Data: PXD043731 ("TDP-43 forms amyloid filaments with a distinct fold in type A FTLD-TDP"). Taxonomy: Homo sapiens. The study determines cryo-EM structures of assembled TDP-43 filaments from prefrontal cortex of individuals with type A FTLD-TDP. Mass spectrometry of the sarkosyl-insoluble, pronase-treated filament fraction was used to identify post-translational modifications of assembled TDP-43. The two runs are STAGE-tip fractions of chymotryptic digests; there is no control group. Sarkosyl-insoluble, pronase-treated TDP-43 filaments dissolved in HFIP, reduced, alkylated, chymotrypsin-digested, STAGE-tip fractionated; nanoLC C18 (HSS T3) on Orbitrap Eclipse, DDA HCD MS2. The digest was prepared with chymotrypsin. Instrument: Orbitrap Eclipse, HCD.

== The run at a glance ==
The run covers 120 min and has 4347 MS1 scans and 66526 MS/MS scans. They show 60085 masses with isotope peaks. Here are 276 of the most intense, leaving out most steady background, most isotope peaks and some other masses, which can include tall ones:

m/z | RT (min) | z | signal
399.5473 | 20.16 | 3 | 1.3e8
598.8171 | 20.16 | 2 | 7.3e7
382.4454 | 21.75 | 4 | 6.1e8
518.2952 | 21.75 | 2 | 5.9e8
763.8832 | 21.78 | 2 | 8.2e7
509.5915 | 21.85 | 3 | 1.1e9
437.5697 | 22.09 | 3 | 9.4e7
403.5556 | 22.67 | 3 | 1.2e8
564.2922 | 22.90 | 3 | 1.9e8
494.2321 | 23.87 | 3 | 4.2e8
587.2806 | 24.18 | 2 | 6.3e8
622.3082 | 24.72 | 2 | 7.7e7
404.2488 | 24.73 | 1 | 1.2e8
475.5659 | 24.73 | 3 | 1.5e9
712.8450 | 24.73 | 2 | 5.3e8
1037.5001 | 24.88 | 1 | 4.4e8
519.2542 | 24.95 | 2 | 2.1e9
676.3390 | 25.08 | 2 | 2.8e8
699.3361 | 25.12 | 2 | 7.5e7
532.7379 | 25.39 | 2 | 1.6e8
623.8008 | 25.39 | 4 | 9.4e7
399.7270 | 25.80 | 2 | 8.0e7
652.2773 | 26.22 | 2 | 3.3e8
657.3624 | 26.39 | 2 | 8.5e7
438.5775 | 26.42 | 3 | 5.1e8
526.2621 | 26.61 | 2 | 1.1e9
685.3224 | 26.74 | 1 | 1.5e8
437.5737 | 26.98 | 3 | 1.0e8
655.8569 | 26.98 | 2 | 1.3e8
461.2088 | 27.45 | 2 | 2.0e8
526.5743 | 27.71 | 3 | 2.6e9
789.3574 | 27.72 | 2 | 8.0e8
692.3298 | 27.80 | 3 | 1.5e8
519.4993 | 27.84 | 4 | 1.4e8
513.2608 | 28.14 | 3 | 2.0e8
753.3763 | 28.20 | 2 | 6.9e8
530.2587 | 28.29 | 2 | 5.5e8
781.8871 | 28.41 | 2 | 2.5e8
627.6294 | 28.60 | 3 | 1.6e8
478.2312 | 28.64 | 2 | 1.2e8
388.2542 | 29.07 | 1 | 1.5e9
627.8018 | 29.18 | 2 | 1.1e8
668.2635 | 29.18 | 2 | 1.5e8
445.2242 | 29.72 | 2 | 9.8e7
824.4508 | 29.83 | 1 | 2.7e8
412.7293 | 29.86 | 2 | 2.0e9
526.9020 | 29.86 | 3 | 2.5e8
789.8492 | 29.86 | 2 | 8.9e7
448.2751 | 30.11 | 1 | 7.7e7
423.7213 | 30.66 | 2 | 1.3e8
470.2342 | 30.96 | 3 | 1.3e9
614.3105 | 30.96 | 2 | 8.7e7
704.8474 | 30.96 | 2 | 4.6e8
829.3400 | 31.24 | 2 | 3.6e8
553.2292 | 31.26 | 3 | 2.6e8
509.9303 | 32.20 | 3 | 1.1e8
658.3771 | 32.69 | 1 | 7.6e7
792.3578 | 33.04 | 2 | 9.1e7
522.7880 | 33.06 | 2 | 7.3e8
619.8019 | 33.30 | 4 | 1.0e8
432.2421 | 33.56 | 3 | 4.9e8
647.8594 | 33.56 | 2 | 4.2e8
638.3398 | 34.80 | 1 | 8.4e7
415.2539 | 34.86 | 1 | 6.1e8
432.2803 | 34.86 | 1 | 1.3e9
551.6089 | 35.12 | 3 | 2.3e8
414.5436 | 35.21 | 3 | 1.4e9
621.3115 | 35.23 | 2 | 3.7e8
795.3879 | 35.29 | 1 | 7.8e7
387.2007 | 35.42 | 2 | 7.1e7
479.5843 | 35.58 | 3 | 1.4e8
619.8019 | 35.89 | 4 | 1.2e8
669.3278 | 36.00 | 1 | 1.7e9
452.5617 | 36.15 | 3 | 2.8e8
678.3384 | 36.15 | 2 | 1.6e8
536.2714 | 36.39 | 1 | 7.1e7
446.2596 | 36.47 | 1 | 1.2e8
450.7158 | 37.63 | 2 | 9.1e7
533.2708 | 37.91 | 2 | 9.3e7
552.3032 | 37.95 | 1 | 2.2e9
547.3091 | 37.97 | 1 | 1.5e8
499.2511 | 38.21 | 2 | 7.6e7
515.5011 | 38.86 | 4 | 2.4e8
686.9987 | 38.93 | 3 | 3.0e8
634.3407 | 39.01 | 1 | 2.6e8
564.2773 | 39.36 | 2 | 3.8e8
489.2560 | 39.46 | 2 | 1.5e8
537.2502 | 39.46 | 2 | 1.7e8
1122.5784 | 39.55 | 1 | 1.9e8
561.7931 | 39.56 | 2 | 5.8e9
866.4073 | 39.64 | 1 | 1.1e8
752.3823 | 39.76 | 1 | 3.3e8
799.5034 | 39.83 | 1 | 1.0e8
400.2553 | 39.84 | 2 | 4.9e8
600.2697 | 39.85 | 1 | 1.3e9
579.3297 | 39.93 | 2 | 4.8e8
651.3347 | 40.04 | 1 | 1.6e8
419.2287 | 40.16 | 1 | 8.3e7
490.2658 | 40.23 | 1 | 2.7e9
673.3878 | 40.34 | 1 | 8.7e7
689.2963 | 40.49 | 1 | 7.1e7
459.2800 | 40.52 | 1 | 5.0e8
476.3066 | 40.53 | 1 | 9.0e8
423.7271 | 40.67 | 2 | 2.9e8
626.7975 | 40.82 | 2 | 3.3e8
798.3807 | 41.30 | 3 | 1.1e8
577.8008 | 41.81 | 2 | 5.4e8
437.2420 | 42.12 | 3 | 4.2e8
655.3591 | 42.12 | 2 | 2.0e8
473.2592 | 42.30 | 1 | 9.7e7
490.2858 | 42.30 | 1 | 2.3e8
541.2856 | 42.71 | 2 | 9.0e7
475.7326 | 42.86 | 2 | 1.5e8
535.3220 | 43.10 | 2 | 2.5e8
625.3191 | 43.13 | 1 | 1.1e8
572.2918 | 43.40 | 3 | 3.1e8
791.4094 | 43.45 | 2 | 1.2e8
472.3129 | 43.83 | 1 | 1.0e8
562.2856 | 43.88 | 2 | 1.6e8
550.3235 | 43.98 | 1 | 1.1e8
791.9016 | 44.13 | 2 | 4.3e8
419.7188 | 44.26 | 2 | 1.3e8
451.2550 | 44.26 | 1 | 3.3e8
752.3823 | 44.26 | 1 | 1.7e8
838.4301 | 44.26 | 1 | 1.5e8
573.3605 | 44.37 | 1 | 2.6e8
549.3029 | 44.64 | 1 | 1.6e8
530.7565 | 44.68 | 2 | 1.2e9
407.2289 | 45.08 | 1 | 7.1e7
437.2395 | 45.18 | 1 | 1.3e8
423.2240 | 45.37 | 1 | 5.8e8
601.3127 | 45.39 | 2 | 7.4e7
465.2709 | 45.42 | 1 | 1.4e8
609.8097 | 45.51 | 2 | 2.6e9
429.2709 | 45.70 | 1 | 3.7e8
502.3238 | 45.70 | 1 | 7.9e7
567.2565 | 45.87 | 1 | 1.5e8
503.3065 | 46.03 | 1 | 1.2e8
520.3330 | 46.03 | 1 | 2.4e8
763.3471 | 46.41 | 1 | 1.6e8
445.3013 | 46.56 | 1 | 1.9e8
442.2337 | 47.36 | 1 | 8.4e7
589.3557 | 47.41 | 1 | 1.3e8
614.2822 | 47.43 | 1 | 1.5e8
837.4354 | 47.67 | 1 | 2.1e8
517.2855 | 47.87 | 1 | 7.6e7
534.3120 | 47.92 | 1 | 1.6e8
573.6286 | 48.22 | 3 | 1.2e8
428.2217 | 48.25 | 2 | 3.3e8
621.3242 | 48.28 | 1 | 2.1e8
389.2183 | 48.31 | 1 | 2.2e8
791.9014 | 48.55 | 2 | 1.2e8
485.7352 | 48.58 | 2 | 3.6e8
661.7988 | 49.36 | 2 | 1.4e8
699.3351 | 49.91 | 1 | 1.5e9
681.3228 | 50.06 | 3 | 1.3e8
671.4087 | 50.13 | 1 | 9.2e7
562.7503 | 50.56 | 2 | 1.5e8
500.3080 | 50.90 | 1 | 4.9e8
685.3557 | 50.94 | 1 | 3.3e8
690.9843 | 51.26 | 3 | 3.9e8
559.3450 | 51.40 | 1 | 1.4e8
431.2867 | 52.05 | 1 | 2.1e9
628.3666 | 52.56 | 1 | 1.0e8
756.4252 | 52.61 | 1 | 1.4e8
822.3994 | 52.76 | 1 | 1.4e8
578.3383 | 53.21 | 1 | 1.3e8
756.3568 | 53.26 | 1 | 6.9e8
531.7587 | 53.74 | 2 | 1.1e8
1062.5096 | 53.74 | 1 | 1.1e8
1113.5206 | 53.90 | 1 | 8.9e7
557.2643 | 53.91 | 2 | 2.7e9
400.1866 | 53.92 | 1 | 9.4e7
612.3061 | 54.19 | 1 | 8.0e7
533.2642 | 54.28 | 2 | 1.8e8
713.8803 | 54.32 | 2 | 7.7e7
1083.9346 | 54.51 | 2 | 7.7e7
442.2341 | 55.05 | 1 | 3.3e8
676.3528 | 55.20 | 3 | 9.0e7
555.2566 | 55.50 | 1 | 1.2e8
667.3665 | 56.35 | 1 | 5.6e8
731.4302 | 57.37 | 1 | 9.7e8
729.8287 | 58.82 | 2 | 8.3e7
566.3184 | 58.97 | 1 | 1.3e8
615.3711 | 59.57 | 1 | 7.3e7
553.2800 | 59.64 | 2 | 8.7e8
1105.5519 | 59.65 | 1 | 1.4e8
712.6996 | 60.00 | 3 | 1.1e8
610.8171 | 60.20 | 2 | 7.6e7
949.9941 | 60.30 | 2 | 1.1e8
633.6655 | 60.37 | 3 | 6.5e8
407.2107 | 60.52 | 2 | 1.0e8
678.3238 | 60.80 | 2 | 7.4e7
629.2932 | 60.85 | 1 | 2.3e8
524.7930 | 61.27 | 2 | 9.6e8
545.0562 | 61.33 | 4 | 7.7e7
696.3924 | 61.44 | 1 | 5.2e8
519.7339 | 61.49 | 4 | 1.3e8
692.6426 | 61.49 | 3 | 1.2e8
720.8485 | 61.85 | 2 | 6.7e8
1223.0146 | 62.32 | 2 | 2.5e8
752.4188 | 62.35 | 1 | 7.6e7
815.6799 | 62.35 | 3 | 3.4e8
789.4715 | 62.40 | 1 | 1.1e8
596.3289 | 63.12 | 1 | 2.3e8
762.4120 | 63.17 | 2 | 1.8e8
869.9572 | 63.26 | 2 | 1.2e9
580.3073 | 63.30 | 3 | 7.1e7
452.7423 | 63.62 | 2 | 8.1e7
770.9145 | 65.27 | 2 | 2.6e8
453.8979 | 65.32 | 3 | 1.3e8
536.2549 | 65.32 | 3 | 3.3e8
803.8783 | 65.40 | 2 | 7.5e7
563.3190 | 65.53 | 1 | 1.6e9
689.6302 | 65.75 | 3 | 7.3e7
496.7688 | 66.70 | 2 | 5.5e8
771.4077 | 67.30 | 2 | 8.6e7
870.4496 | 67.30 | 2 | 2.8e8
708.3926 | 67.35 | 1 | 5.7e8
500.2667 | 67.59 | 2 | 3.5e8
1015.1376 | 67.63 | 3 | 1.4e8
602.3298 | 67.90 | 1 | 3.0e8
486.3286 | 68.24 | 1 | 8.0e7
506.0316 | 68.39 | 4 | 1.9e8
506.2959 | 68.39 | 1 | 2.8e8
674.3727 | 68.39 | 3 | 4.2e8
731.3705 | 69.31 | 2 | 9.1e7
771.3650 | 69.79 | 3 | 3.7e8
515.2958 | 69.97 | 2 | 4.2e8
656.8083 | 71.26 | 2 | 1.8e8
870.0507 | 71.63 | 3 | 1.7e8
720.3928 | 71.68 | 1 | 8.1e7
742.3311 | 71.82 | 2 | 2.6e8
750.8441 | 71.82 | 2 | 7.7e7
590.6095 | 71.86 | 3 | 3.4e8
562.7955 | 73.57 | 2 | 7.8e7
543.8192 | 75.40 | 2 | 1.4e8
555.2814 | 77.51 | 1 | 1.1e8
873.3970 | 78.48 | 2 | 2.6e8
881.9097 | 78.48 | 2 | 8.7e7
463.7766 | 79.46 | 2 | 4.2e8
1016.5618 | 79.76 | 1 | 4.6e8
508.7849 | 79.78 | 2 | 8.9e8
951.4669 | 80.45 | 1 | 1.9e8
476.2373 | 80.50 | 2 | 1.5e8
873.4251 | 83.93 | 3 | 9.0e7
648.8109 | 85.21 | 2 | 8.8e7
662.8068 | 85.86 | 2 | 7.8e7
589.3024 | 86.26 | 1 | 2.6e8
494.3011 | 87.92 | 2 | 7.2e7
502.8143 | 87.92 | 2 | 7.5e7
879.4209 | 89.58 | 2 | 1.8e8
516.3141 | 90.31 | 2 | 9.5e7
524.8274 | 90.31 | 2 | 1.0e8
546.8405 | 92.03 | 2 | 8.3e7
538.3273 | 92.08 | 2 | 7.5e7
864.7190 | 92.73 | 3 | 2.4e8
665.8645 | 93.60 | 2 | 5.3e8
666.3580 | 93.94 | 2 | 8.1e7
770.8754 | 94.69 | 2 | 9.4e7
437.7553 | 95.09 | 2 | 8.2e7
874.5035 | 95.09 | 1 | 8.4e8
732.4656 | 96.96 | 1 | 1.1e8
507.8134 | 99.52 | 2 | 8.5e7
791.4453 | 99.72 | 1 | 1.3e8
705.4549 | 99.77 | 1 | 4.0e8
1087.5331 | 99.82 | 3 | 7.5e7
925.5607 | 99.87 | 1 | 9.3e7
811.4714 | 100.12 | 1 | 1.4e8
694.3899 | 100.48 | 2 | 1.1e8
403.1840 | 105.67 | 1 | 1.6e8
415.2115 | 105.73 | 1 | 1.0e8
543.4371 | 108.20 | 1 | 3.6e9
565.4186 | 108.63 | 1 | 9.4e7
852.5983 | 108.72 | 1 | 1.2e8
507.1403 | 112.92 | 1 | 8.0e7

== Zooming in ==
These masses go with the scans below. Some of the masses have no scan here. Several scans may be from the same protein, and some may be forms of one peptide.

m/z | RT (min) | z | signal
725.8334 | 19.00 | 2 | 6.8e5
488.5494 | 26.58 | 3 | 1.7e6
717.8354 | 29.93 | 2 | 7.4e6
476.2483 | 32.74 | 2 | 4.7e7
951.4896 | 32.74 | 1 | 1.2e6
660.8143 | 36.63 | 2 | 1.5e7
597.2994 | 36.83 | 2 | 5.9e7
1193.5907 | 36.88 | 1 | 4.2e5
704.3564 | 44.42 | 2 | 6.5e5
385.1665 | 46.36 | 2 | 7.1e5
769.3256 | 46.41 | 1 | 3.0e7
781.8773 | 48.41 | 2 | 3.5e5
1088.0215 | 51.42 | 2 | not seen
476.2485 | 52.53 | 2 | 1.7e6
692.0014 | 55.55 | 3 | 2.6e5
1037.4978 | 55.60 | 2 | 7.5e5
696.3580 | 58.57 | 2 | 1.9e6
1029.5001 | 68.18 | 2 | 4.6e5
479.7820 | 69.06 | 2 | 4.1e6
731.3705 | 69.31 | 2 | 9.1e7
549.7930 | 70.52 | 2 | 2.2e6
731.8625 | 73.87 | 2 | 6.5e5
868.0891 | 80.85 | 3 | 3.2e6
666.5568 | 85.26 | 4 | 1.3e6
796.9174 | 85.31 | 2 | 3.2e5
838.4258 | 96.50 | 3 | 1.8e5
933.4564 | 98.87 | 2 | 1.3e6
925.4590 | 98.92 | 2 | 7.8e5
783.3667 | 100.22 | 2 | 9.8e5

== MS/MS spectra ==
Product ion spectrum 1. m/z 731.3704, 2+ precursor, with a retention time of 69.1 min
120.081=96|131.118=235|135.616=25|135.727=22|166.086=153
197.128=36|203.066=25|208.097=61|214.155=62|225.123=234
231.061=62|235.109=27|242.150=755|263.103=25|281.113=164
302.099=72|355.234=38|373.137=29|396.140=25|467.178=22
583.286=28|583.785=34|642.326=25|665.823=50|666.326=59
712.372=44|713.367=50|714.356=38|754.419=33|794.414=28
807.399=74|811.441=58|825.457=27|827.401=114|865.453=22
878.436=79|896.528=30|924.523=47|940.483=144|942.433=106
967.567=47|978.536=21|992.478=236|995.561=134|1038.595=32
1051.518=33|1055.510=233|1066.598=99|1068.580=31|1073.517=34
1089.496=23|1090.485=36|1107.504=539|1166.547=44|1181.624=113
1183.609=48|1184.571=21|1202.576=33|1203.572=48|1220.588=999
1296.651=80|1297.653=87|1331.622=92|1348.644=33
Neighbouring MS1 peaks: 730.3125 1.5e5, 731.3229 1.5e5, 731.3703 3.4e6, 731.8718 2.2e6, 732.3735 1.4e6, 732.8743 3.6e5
First choice: LQIDNARLAADDF, probability 0.99
Protein: Keratin, type I cytoskeletal 10 (KRT10, P13645) (or a close relative)
Peaks accounted for:
120.081	Imm-F
166.086	y1
203.066	internal DD-CO
214.155	a2
225.123	b2-NH3
231.061	internal DD
242.150	b2
263.103	y2-H2O
281.113	y2
302.099	internal ADD
355.234	b3
373.137	internal AADD
396.140	y3
467.178	y4
665.823	y12-H2O++
666.326	y12-H2O++ 13C
794.414	b7-NH3
807.399	y7
811.441	b7
878.436	y8
896.528	a8
924.523	b8
967.567	a9
978.536	b9-NH3
992.478	y9
995.561	b9
1066.598	b10
1089.496	y10-H2O
1090.485	y10-NH3
1107.504	y10
1181.624	b11
1202.576	y11-H2O
1203.572	y11-NH3
1220.588	y11
1296.651	b12
1297.653	b12 13C
1331.622	y12-NH3
1348.644	y12

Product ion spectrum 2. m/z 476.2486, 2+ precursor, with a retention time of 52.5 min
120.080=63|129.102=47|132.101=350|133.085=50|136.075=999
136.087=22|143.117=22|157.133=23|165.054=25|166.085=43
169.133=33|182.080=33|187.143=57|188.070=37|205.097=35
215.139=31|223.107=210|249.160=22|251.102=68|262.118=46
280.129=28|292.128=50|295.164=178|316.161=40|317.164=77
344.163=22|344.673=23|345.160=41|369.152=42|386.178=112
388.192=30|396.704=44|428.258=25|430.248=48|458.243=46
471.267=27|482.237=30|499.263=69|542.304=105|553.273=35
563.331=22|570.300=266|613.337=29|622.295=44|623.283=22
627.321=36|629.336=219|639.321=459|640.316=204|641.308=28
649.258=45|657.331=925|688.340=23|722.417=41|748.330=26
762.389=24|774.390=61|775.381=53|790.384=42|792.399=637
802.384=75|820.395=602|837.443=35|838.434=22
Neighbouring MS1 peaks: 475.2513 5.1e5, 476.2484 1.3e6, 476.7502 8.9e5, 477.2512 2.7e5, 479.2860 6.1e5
First choice: NDRLASYL, probability 0.99
Protein: Keratin, type I cytoskeletal 10 (KRT10, P13645) (or a close relative)
Peaks accounted for:
132.101	y1
136.075	Imm-Y
223.107	internal SY-CO
251.102	internal SY
295.164	y2
369.152	b3-NH3
386.178	b3
471.267	a4
482.237	b4-NH3
499.263	b4
542.304	a5
553.273	b5-NH3
570.300	b5
629.336	a6
639.321	b6-H2O
657.331	b6
722.417	y6
792.399	a7
802.384	b7-H2O
820.395	b7
837.443	y7

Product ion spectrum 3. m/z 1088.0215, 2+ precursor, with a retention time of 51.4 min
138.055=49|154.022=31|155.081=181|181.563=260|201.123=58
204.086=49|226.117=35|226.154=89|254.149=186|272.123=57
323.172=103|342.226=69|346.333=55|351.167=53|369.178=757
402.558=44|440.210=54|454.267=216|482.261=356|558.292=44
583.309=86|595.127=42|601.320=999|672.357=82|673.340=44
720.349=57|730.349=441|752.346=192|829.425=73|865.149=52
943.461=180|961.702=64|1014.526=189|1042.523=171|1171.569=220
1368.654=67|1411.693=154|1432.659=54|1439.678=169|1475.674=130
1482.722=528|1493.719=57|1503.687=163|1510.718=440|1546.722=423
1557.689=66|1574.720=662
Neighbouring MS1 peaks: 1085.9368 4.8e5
First choice: RNVSTGDVNVEM(ox)NAAPGVDLT, probability 0.90
Protein: Keratin, type I cytoskeletal 10 (KRT10, P13645) (or a close relative)
Peaks accounted for:
155.081	internal PG
226.117	internal APG
254.149	internal PGV
272.123	internal GDV
342.226	a3
369.178	internal PGVD
482.261	internal PGVDL
583.309	y6-H2O
601.320	y6
672.357	y7
730.349	b7
752.346	b14++
829.425	b8
943.461	b9
1042.523	b10
1171.569	b11
1368.654	b13-CH4SO
1432.659	b13
1503.687	b14
1510.718	b15-CH4SO
1546.722	a15
1557.689	b15-NH3
1574.720	b15

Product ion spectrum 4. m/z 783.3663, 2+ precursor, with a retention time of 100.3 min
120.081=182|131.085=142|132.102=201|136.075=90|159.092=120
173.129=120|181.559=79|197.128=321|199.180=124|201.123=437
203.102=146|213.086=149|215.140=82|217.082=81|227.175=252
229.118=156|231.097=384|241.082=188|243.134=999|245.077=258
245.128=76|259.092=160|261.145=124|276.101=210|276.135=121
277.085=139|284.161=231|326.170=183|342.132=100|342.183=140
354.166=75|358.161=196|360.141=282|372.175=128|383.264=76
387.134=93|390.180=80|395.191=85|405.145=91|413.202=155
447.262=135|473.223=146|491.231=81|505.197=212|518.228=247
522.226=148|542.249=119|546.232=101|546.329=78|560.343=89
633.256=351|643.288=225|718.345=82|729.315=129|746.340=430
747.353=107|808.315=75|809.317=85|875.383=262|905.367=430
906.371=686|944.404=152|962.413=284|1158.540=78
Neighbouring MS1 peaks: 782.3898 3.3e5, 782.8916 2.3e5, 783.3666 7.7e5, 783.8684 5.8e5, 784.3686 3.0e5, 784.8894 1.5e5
First choice: DLEM(ox)QIESLTEEL, probability 0.99
Protein: Keratin, type I cytoskeletal 10 (KRT10, P13645) (or a close relative)
Peaks accounted for:
132.102	y1
201.123	a2
229.118	b2
243.134	y2-H2O
261.145	y2
342.132	internal TEE-H2O
358.161	b3
360.141	internal TEE
372.175	y3-H2O
387.134	internal EM(ox)Q-H2O
405.145	internal EM(ox)Q
473.223	y4-H2O
491.231	y4
505.197	b4
518.228	internal LEM(ox)Q
633.256	b5
718.345	a6
729.315	b6-NH3
746.340	b6
875.383	b7
944.404	b8-H2O
962.413	b8
1158.540	b10-H2O

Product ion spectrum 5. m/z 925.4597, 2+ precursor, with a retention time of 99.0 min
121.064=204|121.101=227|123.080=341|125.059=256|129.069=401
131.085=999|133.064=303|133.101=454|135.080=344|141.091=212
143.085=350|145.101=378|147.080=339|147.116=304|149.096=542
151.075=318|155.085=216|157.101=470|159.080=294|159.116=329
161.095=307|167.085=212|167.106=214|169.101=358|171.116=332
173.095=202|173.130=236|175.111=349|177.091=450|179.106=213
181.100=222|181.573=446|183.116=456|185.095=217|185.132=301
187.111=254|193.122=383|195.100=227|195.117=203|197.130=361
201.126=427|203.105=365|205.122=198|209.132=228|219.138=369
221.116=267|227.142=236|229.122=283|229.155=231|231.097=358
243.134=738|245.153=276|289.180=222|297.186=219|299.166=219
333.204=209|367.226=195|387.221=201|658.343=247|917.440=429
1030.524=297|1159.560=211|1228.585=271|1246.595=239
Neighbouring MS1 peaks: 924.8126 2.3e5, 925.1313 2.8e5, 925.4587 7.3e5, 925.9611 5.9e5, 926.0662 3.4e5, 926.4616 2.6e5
Relative to scan 4, this peptide measures about 284.19 Da heavier. Shifted by that mass: that scan's b5 to 917.440 (b8 here), b6 to 1030.524 (b9 here), b7 to 1159.560 (b10 here), b8 to 1246.595 (b11 here).
First choice: TKADLEMQIESLTEEL, probability 0.90
Protein: Keratin, type I cytoskeletal 10 (KRT10, P13645) (or a close relative)
Peaks accounted for:
243.134	y2-H2O
658.343	b6
917.440	b8
1030.524	b9
1159.560	b10
1228.585	b11-H2O
1246.595	b11

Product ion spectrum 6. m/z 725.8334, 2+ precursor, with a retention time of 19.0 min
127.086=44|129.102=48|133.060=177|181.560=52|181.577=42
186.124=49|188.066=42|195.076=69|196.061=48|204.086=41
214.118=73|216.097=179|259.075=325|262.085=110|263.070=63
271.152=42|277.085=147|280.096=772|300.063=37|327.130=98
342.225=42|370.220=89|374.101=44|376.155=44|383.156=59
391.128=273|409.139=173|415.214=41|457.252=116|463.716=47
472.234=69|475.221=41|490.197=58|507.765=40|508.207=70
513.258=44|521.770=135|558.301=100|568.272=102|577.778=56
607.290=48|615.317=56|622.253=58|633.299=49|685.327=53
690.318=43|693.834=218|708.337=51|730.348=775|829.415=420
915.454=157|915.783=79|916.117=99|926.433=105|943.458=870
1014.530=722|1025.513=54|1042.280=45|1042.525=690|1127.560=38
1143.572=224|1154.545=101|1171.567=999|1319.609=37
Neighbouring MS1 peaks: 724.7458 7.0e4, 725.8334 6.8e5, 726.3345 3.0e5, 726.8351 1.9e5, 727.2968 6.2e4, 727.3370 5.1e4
Relative to scan 3, this peptide measures about 724.38 Da lighter. Recurring here: that scan's b7, b8, b9, b10 and b11.
First choice: RNVSTGDVNVEM(ox)N, probability 0.99
Protein: Keratin, type I cytoskeletal 10 (KRT10, P13645) (or a close relative)
Peaks accounted for:
133.060	y1
186.124	internal NV-CO
214.118	internal NV
216.097	y2-CH4SO
259.075	internal EM(ox)-H2O
262.085	y2-H2O
263.070	y2-NH3
271.152	b2
277.085	internal EM(ox)
280.096	y2
342.225	a3
370.220	b3
376.155	internal VEM(ox)
391.128	y3-H2O
409.139	y3
415.214	b8++
457.252	b4
463.716	b9-NH3++
472.234	b9++
490.197	y4-H2O
508.207	y4
513.258	b10-NH3++
521.770	b10++
558.301	b5
577.778	b11-NH3++
615.317	b6
622.253	y5
693.834	parent-CH4SO++
730.348	b7
829.415	b8
926.433	b9-NH3
943.458	b9
1014.530	a10
1025.513	b10-NH3
1042.525	b10
1143.572	a11
1154.545	b11-NH3
1171.567	b11

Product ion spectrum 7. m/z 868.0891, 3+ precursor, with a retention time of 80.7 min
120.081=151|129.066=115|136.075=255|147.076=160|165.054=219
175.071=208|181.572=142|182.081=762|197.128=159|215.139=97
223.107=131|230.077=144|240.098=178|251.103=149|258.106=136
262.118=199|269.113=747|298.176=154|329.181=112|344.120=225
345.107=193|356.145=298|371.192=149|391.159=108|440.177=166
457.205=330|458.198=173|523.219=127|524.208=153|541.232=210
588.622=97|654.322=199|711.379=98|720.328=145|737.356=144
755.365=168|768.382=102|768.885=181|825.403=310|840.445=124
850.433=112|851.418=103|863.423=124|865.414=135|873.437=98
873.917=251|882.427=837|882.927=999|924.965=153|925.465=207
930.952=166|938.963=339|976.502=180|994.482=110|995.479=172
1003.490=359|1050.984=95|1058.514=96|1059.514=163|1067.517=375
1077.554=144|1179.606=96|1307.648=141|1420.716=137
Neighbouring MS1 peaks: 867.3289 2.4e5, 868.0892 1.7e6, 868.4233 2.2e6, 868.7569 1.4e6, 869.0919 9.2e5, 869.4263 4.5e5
First choice: FNEKSKELTTEIDNNIEQISSY, probability 0.99
Protein: Keratin, type I cytoskeletal 10 (KRT10, P13645) (or a close relative)
Peaks accounted for:
120.081	Imm-F
136.075	Imm-Y
147.076	internal SS-CO
175.071	internal SS
182.081	y1
197.128	internal LT-H2O
215.139	internal LT
230.077	internal DN
240.098	internal EQ-H2O
251.103	y2-H2O
258.106	internal EQ
262.118	b2
269.113	y2
329.181	internal QIS
344.120	internal DNN
356.145	y3
371.192	internal IEQ
391.159	b3
457.205	internal IDNN
654.322	b11++
768.382	b13++
768.885	b13++ 13C
825.403	b14++
863.423	b7
873.917	b15-NH3++
882.427	b15++
882.927	b15++ 13C
938.963	b16++
976.502	b8
994.482	b17-H2O++
1003.490	b17++
1058.514	b18-H2O++
1077.554	b9
1307.648	b11
1420.716	b12

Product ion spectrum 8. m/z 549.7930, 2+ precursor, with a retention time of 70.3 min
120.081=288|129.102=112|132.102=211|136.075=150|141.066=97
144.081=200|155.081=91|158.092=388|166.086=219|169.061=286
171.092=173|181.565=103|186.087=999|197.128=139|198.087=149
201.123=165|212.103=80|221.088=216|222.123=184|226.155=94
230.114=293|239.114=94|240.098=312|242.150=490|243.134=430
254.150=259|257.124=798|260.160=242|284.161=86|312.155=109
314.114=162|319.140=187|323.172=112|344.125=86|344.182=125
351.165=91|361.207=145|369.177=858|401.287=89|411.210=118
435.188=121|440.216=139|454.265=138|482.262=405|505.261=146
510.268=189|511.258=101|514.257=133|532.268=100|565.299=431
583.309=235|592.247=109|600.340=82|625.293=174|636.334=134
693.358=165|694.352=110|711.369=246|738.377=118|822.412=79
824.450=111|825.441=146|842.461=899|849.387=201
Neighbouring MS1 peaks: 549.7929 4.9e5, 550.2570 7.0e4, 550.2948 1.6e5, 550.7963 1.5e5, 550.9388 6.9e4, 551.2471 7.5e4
First choice: NAAPGVDLTQL, probability 0.99
Protein: Keratin, type I cytoskeletal 10 (KRT10, P13645) (or a close relative)
Peaks accounted for:
132.102	y1
155.081	internal PG
158.092	a2
169.061	b2-NH3
186.087	b2
212.103	internal TQ-H2O
230.114	internal TQ
239.114	b3-H2O
240.098	b3-NH3
242.150	y2-H2O
243.134	y2-NH3
254.150	internal PGV
257.124	b3
260.160	y2
344.182	y3-NH3
361.207	y3
369.177	internal PGVD
482.262	internal PGVDL
510.268	b6
583.309	internal PGVDLT
625.293	b7
738.377	b8
824.450	y8-H2O
825.441	y8-NH3
842.461	y8

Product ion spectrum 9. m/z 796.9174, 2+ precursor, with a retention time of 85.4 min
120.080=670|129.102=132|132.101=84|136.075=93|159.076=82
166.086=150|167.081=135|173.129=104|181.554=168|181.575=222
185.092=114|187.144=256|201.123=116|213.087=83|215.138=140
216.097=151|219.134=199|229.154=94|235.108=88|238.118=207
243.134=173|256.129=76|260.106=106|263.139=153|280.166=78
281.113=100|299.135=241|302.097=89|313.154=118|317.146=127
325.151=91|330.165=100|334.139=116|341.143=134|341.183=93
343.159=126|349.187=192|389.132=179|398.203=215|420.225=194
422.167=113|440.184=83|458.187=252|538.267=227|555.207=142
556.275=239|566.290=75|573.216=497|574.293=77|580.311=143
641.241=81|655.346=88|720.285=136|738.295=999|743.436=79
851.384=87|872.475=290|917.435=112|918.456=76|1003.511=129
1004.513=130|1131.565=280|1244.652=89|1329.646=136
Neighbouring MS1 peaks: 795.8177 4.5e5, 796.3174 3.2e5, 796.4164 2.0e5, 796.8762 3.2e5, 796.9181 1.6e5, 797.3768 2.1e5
First choice: TLTKADLEMQIESL selected as M+1, probability 0.99
Protein: Keratin, type I cytoskeletal 10 (KRT10, P13645) (or a close relative)
Peaks accounted for:
132.101	y1
187.144	a2
201.123	y2-H2O
215.138	b2
219.134	y2
330.165	y3-H2O
566.290	b10++
743.436	b7
872.475	b8
1003.511	b9
1004.513	b9 13C
1131.565	b10
1244.652	b11

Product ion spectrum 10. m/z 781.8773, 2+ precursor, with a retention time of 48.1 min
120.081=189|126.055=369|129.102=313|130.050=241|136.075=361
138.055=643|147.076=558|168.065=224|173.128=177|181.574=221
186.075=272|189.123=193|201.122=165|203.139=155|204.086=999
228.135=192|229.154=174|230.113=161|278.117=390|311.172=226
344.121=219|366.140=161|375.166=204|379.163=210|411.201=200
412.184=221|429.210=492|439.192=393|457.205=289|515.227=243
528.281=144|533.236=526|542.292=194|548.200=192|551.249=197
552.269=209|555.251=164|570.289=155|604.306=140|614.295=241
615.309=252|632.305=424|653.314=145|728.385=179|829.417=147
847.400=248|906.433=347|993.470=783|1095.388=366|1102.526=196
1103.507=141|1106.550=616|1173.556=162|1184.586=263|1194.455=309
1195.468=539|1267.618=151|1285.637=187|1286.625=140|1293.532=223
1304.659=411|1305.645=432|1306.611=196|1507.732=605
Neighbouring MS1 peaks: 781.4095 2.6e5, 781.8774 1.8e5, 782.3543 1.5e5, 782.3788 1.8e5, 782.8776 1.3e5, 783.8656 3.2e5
First choice: GGDGGLLSGNEKVTMQ, probability 0.90
Protein: Keratin, type I cytoskeletal 10 (KRT10, P13645) (or a close relative)
Peaks accounted for:
130.050	y1-NH3
147.076	y1
228.135	internal GGL
278.117	y2
344.121	b5
379.163	y3
429.210	a6
439.192	b6-H2O
457.205	b6
542.292	a7
552.269	b7-H2O
570.289	b7
906.433	y8
993.470	y9
1106.550	y10
1184.586	b13
1267.618	b14-H2O
1285.637	b14

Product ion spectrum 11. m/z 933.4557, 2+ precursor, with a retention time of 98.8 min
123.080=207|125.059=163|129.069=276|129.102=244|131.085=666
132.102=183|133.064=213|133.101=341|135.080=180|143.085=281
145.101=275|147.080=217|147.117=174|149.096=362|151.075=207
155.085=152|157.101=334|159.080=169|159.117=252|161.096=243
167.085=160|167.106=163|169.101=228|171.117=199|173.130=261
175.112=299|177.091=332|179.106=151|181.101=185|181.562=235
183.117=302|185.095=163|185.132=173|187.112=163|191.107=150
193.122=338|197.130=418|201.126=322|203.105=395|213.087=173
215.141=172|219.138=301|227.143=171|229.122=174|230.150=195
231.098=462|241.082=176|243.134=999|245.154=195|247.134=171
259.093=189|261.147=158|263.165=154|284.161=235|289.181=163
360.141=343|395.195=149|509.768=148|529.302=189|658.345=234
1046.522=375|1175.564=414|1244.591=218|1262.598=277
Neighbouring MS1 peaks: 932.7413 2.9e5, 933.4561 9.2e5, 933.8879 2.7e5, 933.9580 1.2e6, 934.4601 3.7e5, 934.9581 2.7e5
Relative to scan 5, the neutral mass is about 15.99 Da heavier. The peaks in common include scan 5's b6. Moved by the same mass: that scan's b9 to 1046.522, b10 to 1175.564, b11 to 1262.598.
First choice: TKADLEM(ox)QIESLTEEL, probability 0.99
Protein: Keratin, type I cytoskeletal 10 (KRT10, P13645) (or a close relative)
Peaks accounted for:
132.102	y1
230.150	b2
243.134	y2-H2O
261.147	y2
284.161	b3-NH3
360.141	internal TEE
529.302	b5
658.345	b6
1046.522	b9
1175.564	b10
1244.591	b11-H2O
1262.598	b11

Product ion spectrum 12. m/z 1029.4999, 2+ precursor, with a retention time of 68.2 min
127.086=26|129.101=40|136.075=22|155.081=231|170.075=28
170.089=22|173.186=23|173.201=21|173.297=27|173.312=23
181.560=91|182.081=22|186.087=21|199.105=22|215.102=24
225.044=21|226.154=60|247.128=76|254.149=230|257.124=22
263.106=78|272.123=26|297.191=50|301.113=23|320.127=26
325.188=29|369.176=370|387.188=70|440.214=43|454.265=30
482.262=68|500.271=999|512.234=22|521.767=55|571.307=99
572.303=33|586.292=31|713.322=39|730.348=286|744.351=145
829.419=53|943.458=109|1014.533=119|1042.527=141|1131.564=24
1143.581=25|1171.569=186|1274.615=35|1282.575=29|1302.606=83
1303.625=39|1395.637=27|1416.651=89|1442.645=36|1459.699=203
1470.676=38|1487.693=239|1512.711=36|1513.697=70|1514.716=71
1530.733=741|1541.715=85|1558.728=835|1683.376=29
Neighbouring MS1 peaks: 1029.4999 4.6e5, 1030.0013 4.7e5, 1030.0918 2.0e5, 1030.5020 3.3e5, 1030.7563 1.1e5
Against scan 3, the neutral mass is about 117.04 Da lighter. The peaks in common include scan 3's b7, b8, b9, b10 and b11.
First choice: RNVSTGDVNVEMNAAPGVDL, probability 0.99
Protein: Keratin, type I cytoskeletal 10 (KRT10, P13645) (or a close relative)
Peaks accounted for:
127.086	internal PG-CO
155.081	internal PG
186.087	internal NA
215.102	internal DV
247.128	y2
254.149	internal PGV
257.124	internal NAA
272.123	internal GDV
325.188	internal APGV
369.176	internal PGVD
482.262	y5-H2O
500.271	y5
521.767	b10++
571.307	y6
586.292	b11++
713.322	b7-NH3
730.348	b7
744.351	b14++
829.419	b8
943.458	b9
1014.533	a10
1042.527	b10
1143.581	a11
1171.569	b11
1274.615	a12
1302.606	b12
1416.651	b13
1459.699	a14
1470.676	b14-NH3
1487.693	b14
1530.733	a15
1558.728	b15

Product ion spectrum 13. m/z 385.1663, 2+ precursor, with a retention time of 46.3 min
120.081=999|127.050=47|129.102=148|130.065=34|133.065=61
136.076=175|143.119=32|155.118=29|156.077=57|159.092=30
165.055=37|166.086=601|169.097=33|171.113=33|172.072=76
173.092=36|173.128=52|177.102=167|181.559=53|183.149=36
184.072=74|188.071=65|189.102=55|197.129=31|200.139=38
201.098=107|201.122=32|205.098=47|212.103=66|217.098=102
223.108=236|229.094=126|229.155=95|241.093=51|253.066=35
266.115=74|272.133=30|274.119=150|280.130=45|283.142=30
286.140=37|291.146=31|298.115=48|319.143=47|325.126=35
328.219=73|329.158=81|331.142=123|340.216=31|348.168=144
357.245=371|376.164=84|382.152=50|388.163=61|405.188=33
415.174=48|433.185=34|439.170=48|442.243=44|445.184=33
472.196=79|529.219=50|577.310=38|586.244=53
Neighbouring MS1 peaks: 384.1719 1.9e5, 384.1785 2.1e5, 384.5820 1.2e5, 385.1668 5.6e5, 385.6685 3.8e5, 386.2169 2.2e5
First choice: GGGGFGGGGF, probability 0.90
Protein: Keratin, type I cytoskeletal 10 (KRT10, P13645) (or a close relative)
Peaks accounted for:
120.081	Imm-F
166.086	y1
172.072	b3
201.098	a4
205.098	y2-H2O
223.108	y2
229.094	b4
280.130	y3
319.143	y4-H2O
348.168	a5
376.164	b5
405.188	a6
415.174	b6-H2O
433.185	b6
472.196	b7-H2O
529.219	b8-H2O
586.244	b9-H2O

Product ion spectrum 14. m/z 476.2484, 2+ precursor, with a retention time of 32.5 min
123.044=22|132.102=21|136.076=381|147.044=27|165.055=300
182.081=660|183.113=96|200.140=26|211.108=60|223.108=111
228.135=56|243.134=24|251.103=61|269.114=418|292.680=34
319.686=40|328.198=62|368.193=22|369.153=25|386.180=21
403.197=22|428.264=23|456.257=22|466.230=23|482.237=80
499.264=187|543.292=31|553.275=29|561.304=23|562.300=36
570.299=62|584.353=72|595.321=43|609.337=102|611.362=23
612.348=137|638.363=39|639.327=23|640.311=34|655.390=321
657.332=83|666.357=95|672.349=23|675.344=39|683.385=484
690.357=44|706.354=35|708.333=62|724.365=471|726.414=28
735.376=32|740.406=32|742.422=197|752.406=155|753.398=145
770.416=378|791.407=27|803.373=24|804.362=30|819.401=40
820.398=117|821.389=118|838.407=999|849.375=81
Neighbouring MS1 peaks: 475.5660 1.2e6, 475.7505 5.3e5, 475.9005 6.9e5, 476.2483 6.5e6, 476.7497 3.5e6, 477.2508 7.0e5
First choice: LNDRLASY, probability 0.99
Protein: Keratin, type I cytoskeletal 10 (KRT10, P13645) (or a close relative)
Peaks accounted for:
136.076	Imm-Y
182.081	y1
200.140	a2
211.108	b2-NH3
228.135	b2
251.103	y2-H2O
269.114	y2
386.180	internal NDR
428.264	internal RLAS
456.257	internal DRLA
482.237	b4-NH3
499.264	b4
584.353	a5
595.321	b5-NH3
609.337	y5
612.348	b5
655.390	a6
666.357	b6-NH3
683.385	b6
706.354	y6-H2O
724.365	y6
742.422	a7
752.406	b7-H2O
753.398	b7-NH3
770.416	b7
820.398	y7-H2O
838.407	y7

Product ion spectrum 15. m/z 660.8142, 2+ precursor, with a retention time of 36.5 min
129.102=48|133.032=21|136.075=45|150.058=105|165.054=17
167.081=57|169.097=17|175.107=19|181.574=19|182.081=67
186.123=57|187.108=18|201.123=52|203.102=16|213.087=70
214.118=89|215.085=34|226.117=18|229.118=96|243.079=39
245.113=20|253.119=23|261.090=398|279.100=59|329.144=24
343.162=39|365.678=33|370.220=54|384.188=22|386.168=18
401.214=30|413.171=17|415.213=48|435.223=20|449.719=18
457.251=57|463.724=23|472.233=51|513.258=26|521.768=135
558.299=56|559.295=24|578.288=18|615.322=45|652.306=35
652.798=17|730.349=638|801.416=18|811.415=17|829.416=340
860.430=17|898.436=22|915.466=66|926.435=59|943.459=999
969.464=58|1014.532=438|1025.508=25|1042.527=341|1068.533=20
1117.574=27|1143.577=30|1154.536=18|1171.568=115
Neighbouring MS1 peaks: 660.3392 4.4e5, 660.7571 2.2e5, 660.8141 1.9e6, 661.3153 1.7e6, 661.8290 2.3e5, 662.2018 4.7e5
Compared with scan 12, the neutral mass is about 737.37 Da lighter. Shared peaks include that scan's b7, b8, b9, b10, b10++ and b11.
First choice: RNVSTGDVNVEM, probability 0.99
Protein: Keratin, type I cytoskeletal 10 (KRT10, P13645) (or a close relative)
Peaks accounted for:
150.058	y1
169.097	internal VS-H2O
186.123	internal NV-CO
187.108	internal VS
201.123	internal VE-CO
214.118	internal NV
229.118	internal VE
261.090	y2-H2O
279.100	y2
329.144	internal DVN
343.162	internal NVE
365.678	b7++
370.220	b3
386.168	internal GDVN
415.213	b8++
457.251	b4
463.724	b9-NH3++
472.233	b9++
513.258	b10-NH3++
521.768	b10++
558.299	b5
615.322	b6
652.306	parent-NH3++
730.349	b7
801.416	a8
829.416	b8
915.466	a9
926.435	b9-NH3
943.459	b9
1014.532	a10
1025.508	b10-NH3
1042.527	b10
1143.577	a11
1154.536	b11-NH3
1171.568	b11

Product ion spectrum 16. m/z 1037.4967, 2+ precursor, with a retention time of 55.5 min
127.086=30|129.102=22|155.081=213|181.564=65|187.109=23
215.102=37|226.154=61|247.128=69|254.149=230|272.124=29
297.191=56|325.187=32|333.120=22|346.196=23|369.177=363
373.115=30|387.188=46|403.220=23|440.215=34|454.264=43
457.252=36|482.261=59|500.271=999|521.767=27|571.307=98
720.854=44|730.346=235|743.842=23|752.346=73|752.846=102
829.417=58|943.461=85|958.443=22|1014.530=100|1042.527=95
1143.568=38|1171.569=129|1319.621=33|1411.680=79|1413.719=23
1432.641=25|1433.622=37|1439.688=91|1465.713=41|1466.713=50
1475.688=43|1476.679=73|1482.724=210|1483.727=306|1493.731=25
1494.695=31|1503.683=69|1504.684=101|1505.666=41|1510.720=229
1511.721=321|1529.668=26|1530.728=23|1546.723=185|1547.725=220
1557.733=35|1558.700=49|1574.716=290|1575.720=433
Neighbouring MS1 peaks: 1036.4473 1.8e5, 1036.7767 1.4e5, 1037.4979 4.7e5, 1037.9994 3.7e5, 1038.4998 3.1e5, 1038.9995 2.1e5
Against scan 12, this peptide measures about 15.99 Da heavier. The peaks in common include scan 12's b8, b9, b10, b10++, b11, y2, y5 and y6. Moved by the same mass, divided by the ion's charge: scan 12's b13 to 1432.641, b14 to 1503.683, b14++ to 752.346, b15 to 1574.716.
First choice: RNVSTGDVNVEM(ox)NAAPGVDL, probability 0.99
Protein: Keratin, type I cytoskeletal 10 (KRT10, P13645) (or a close relative)
Peaks accounted for:
247.128	y2
254.149	internal PGV
272.124	internal GDV
325.187	internal APGV
333.120	internal M(ox)NA
346.196	y3
369.177	internal PGVD
403.220	y4
457.252	b4
482.261	y5-H2O
500.271	y5
521.767	b10++
571.307	y6
730.346	b7
752.346	b14++
752.846	b14++ 13C
829.417	b8
943.461	b9
1014.530	a10
1042.527	b10
1143.568	a11
1171.569	b11
1432.641	b13
1439.688	b14-CH4SO
1475.688	a14
1476.679	a14 13C
1503.683	b14
1504.684	b14 13C
1510.720	b15-CH4SO
1511.721	b15-CH4SO 13C
1546.723	a15
1547.725	a15 13C
1574.716	b15
1575.720	b15 13C

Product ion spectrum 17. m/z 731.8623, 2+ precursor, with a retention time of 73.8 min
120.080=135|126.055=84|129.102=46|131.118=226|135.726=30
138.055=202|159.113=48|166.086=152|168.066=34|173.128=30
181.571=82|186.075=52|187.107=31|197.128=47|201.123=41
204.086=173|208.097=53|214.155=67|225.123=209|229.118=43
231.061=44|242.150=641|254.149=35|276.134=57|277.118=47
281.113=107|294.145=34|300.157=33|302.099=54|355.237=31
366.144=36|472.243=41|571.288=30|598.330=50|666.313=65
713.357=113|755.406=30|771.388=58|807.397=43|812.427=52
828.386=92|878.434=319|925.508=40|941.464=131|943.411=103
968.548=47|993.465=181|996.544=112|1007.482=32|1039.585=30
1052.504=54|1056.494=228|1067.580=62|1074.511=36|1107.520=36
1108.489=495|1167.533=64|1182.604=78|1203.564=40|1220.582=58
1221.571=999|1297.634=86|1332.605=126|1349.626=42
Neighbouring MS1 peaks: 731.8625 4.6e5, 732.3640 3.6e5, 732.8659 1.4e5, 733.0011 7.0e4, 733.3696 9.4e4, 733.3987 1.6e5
Relative to scan 1, the neutral mass is about 0.98 Da heavier. Shared peaks include that scan's b2, b3, y1, y2, y7 and y8. Moved by the same mass: scan 1's b7 to 812.427, b8 to 925.508, b9 to 996.544, b10 to 1067.580, b11 to 1182.604.
First choice: LQIDN(deam)ARLAADDF, probability 0.99
Protein: Keratin, type I cytoskeletal 10 (KRT10, P13645) (or a close relative)
Peaks accounted for:
120.080	Imm-F
166.086	y1
201.123	internal ID-CO
214.155	a2
225.123	b2-NH3
229.118	internal ID
231.061	internal DN(deam)
242.150	b2
281.113	y2
302.099	internal DN(deam)A
355.237	b3
666.313	y12-H2O++
807.397	y7
812.427	b7
878.434	y8
925.508	b8
968.548	a9
993.465	y9
996.544	b9
1039.585	a10
1067.580	b10
1108.489	y10
1182.604	b11
1203.564	y11-H2O
1221.571	y11
1297.634	b12
1332.605	y12-NH3
1349.626	y12

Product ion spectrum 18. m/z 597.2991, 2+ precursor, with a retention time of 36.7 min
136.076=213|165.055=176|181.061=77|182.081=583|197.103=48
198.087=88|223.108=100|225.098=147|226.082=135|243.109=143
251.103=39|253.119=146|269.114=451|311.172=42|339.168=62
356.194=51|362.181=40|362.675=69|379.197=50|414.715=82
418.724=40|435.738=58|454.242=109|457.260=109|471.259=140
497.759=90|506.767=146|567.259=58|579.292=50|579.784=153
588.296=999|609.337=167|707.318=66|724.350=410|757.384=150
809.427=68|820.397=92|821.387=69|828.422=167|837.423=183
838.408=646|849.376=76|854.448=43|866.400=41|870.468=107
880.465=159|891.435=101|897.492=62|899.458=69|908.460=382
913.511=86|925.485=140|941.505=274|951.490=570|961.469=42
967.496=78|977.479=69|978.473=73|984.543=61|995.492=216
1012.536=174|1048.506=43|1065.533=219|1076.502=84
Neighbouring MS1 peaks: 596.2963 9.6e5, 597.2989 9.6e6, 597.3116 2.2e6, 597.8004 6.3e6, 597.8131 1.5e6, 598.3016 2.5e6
Compared with scan 14, the neutral mass is about 242.10 Da heavier. Shared peaks include that scan's y1, y2, y5 and y7. Moved by the same mass: scan 14's b5 to 854.448 (b7 here), b6 to 925.485 (b8 here).
First choice: QNLNDRLASY, probability 0.99
Protein: Keratin, type I cytoskeletal 10 (KRT10, P13645) (or a close relative)
Peaks accounted for:
136.076	Imm-Y
182.081	y1
225.098	b2-H2O
226.082	b2-NH3
243.109	b2
251.103	y2-H2O
269.114	y2
339.168	b3-NH3
356.194	b3
362.181	b6-H2O++
362.675	b6-NH3++
418.724	b7-H2O++
454.242	b8-H2O++
497.759	b9-H2O++
506.767	b9++
588.296	parent-H2O++
609.337	y5
820.397	y7-H2O
821.387	y7-NH3
837.423	b7-NH3
838.408	y7
854.448	b7
897.492	a8
908.460	b8-NH3
925.485	b8
951.490	y8
995.492	b9-NH3
1048.506	y9-NH3
1065.533	y9

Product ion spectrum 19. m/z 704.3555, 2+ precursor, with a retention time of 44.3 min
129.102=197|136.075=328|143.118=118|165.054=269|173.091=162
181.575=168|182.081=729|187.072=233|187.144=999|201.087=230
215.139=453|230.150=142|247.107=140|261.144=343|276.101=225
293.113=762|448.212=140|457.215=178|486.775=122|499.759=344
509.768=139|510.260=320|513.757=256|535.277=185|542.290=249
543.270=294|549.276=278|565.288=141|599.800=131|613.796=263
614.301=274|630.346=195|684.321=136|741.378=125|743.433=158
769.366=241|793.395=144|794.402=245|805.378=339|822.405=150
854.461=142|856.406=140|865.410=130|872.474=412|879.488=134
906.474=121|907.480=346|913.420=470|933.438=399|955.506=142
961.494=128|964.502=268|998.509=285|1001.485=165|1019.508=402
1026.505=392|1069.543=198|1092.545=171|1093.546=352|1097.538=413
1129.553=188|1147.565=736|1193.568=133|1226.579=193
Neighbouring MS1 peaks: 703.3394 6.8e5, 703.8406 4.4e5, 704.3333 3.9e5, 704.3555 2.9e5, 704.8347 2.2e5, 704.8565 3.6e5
First choice: TLTKADLEM(ox)QIE, probability 0.99
Protein: Keratin, type I cytoskeletal 10 (KRT10, P13645) (or a close relative)
Peaks accounted for:
187.144	a2
215.139	b2
261.144	y2
510.260	b9++
565.288	b10-H2O++
630.346	b6
743.433	b7
854.461	b8-H2O
872.474	b8
955.506	b9-CH4SO
1001.485	b9-H2O
1019.508	b9
1129.553	b10-H2O
1147.565	b10
1193.568	y10

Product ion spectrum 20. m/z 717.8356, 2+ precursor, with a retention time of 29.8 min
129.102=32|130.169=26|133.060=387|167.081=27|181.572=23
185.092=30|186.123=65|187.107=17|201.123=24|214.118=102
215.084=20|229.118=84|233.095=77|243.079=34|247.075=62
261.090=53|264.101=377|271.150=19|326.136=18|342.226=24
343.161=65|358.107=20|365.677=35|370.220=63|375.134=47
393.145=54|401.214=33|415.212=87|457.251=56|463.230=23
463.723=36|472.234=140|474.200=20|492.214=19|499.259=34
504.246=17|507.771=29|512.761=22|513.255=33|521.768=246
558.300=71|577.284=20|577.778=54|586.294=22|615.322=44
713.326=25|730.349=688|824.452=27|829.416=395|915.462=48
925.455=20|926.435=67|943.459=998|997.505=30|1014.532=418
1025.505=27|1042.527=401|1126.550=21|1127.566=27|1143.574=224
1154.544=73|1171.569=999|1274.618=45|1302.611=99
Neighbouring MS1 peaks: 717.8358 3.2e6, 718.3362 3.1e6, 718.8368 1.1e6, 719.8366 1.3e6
Relative to scan 6, the neutral mass is about 16.00 Da lighter. The peaks in common include that scan's b8, b8++, b9, b9++, b10, b10++, b11 and y1. Moved by the same mass: that scan's y2 to 264.101, y3 to 393.145, y4 to 492.214.
First choice: RNVSTGDVNVEMN, probability 0.99
Protein: Keratin, type I cytoskeletal 10 (KRT10, P13645) (or a close relative)
Peaks accounted for:
133.060	y1
186.123	internal NV-CO
187.107	internal VS
201.123	internal VE-CO
214.118	internal NV
229.118	internal VE
233.095	internal EM-CO
243.079	internal EM-H2O
247.075	y2-NH3
261.090	internal EM
264.101	y2
271.150	b2
342.226	a3
343.161	internal NVE
365.677	b7++
370.220	b3
375.134	y3-H2O
393.145	y3
415.212	b8++
457.251	b4
463.230	b9-H2O++
463.723	b9-NH3++
472.234	b9++
474.200	y4-H2O
492.214	y4
512.761	b10-H2O++
513.255	b10-NH3++
521.768	b10++
558.300	b5
577.284	b11-H2O++
577.778	b11-NH3++
586.294	b11++
615.322	b6
713.326	b7-NH3
730.349	b7
829.416	b8
915.462	a9
925.455	b9-H2O
926.435	b9-NH3
943.459	b9
1014.532	a10
1025.505	b10-NH3
1042.527	b10
1143.574	a11
1154.544	b11-NH3
1171.569	b11
1274.618	a12
1302.611	b12

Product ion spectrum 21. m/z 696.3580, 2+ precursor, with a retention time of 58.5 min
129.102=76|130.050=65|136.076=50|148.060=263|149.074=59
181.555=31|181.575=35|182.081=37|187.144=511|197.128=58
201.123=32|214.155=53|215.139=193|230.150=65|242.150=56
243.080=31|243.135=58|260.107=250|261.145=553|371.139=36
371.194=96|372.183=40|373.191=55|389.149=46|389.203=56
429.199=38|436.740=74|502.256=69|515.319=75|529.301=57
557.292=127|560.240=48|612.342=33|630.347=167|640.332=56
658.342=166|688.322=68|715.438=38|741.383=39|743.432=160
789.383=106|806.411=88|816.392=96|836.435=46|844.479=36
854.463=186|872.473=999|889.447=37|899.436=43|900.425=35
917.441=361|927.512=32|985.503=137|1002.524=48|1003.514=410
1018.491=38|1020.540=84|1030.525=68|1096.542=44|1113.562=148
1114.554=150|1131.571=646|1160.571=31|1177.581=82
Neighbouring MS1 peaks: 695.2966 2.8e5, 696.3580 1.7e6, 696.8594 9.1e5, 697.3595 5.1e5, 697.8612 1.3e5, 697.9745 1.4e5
Relative to scan 19, the neutral mass is about 16.00 Da lighter. Shared peaks include scan 19's b2, b6, b7, b8 and y2. Shifted by that mass, divided by the ion's charge: scan 19's b9 to 1003.514, b9++ to 502.256, b10 to 1131.571, y10 to 1177.581.
First choice: TLTKADLEMQIE, probability 0.99
Protein: Keratin, type I cytoskeletal 10 (KRT10, P13645) (or a close relative)
Peaks accounted for:
130.050	y1-H2O
148.060	y1
187.144	a2
197.128	b2-H2O
214.155	internal QI-CO
215.139	b2
230.150	internal TK
242.150	internal QI
243.135	y2-H2O
260.107	internal MQ
261.145	y2
371.139	internal EMQ-H2O
371.194	y3-H2O
373.191	internal MQI
389.149	internal EMQ
389.203	y3
429.199	internal ADLE
436.740	b8++
502.256	b9++
515.319	b5
612.342	b6-H2O
630.347	b6
715.438	a7
743.432	b7
844.479	a8
854.463	b8-H2O
872.473	b8
985.503	b9-H2O
1003.514	b9
1113.562	b10-H2O
1114.554	b10-NH3
1131.571	b10
1177.581	y10

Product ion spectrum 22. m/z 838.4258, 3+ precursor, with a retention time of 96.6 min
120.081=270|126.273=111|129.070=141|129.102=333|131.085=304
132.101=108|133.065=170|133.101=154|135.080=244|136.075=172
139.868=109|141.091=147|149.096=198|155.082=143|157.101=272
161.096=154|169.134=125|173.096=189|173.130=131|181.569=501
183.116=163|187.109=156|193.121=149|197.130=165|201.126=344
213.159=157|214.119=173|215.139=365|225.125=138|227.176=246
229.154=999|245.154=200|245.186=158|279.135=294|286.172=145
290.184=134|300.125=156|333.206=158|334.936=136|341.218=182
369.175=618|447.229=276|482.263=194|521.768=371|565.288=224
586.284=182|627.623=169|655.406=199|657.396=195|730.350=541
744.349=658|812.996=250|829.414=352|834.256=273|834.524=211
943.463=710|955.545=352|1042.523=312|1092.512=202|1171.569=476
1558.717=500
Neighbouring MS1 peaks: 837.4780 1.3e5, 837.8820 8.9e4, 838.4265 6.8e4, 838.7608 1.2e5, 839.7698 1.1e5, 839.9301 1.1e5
Against scan 12, the neutral mass is about 455.27 Da heavier. Recurring here: that scan's b8, b9, b10, b10++, b11, b11++, b14++ and b15. Moved by the same mass: that scan's y5 to 955.545 (y9 here).
First choice: RNVSTGDVNVEMNAAPGVDLTQLL, probability 0.90
Protein: Keratin, type I cytoskeletal 10 (KRT10, P13645) (or a close relative)
Peaks accounted for:
132.101	y1
227.176	y2-H2O
245.186	y2
369.175	internal PGVD
482.263	internal PGVDL
521.768	b10++
586.284	b11++
730.350	b7
744.349	b14++
829.414	b8
943.463	b9
955.545	y9
1042.523	b10
1171.569	b11
1558.717	b15

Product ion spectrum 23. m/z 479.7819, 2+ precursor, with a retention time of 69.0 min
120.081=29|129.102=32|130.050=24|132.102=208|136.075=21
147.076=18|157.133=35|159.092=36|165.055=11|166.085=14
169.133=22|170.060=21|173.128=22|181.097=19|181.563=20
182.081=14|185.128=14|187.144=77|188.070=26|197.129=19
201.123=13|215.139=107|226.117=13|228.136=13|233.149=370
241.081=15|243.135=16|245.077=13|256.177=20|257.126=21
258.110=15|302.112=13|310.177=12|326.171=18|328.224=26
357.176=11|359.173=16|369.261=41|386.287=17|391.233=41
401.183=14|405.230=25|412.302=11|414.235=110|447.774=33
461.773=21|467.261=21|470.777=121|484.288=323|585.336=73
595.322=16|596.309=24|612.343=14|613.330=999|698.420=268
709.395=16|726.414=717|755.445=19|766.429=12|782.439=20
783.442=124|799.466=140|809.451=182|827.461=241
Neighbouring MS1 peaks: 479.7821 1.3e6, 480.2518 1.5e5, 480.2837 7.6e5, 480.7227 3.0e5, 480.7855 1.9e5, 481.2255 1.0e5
First choice: RVLDELTL, probability 0.85; or RVLDEITL, probability 0.15
The I/L forms fit the peaks equally well.
Protein: Keratin, type I cytoskeletal 10 (KRT10, P13645) (or a close relative)
Peaks accounted for (best match):
132.102	y1
215.139	y2-H2O
233.149	y2
243.135	internal EL
245.077	internal DE
256.177	b2
328.224	y3-H2O
369.261	b3
405.230	b7-H2O++
414.235	b7++
467.261	b4-NH3
470.777	parent-H2O++
484.288	b4
585.336	a5
595.322	b5-H2O
596.309	b5-NH3
613.330	b5
698.420	a6
726.414	b6
799.466	a7
809.451	b7-H2O
827.461	b7

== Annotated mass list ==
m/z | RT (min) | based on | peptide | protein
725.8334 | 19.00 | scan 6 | RNVSTGDVNVEM(ox)N | KRT10 (or a close relative)
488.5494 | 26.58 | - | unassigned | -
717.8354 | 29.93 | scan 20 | RNVSTGDVNVEMN | KRT10 (or a close relative)
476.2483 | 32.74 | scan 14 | LNDRLASY | KRT10 (or a close relative)
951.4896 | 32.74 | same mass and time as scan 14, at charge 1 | LNDRLASY | KRT10 (or a close relative)
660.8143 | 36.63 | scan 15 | RNVSTGDVNVEM | KRT10 (or a close relative)
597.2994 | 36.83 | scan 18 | QNLNDRLASY | KRT10 (or a close relative)
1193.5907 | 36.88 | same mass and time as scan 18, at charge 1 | QNLNDRLASY | KRT10 (or a close relative)
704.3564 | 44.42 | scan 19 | TLTKADLEM(ox)QIE | KRT10 (or a close relative)
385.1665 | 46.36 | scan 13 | GGGGFGGGGF | KRT10 (or a close relative)
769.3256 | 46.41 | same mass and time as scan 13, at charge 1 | GGGGFGGGGF | KRT10 (or a close relative)
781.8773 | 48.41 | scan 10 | GGDGGLLSGNEKVTMQ | KRT10 (or a close relative)
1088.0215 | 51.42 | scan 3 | RNVSTGDVNVEM(ox)NAAPGVDLT | KRT10 (or a close relative)
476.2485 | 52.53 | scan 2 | NDRLASYL | KRT10 (or a close relative)
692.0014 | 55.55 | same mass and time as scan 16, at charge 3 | RNVSTGDVNVEM(ox)NAAPGVDL | KRT10 (or a close relative)
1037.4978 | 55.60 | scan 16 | RNVSTGDVNVEM(ox)NAAPGVDL | KRT10 (or a close relative)
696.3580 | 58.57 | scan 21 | TLTKADLEMQIE | KRT10 (or a close relative)
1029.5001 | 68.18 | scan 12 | RNVSTGDVNVEMNAAPGVDL | KRT10 (or a close relative)
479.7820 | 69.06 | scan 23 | RVLDELTL | KRT10 (or a close relative)
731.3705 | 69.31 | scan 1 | LQIDNARLAADDF | KRT10 (or a close relative)
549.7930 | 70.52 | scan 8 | NAAPGVDLTQL | KRT10 (or a close relative)
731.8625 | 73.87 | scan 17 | LQIDN(deam)ARLAADDF | KRT10 (or a close relative)
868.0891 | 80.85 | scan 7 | FNEKSKELTTEIDNNIEQISSY | KRT10 (or a close relative)
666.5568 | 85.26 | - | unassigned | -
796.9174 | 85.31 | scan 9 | TLTKADLEMQIESL selected as M+1 | KRT10 (or a close relative)
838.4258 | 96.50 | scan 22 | RNVSTGDVNVEMNAAPGVDLTQLL | KRT10 (or a close relative)
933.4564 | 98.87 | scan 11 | TKADLEM(ox)QIESLTEEL | KRT10 (or a close relative)
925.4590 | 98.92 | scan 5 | TKADLEMQIESLTEEL | KRT10 (or a close relative)
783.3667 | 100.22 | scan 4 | DLEM(ox)QIESLTEEL | KRT10 (or a close relative)

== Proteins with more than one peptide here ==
- Scans 1, 2, 3, 4, 5, 6, 7, 8, 9, 10, 11, 12, 13, 14, 15, 16, 17, 18, 19, 20, 21, 22 and 23: 18 peptides of Keratin, type I cytoskeletal 10 (KRT10, P13645). These scans cover residues 118-127, 136-161, 222-234, 257-280, 295-318 and 340-361 of its 584 residues. 6 of the peptides could also come from a close relative.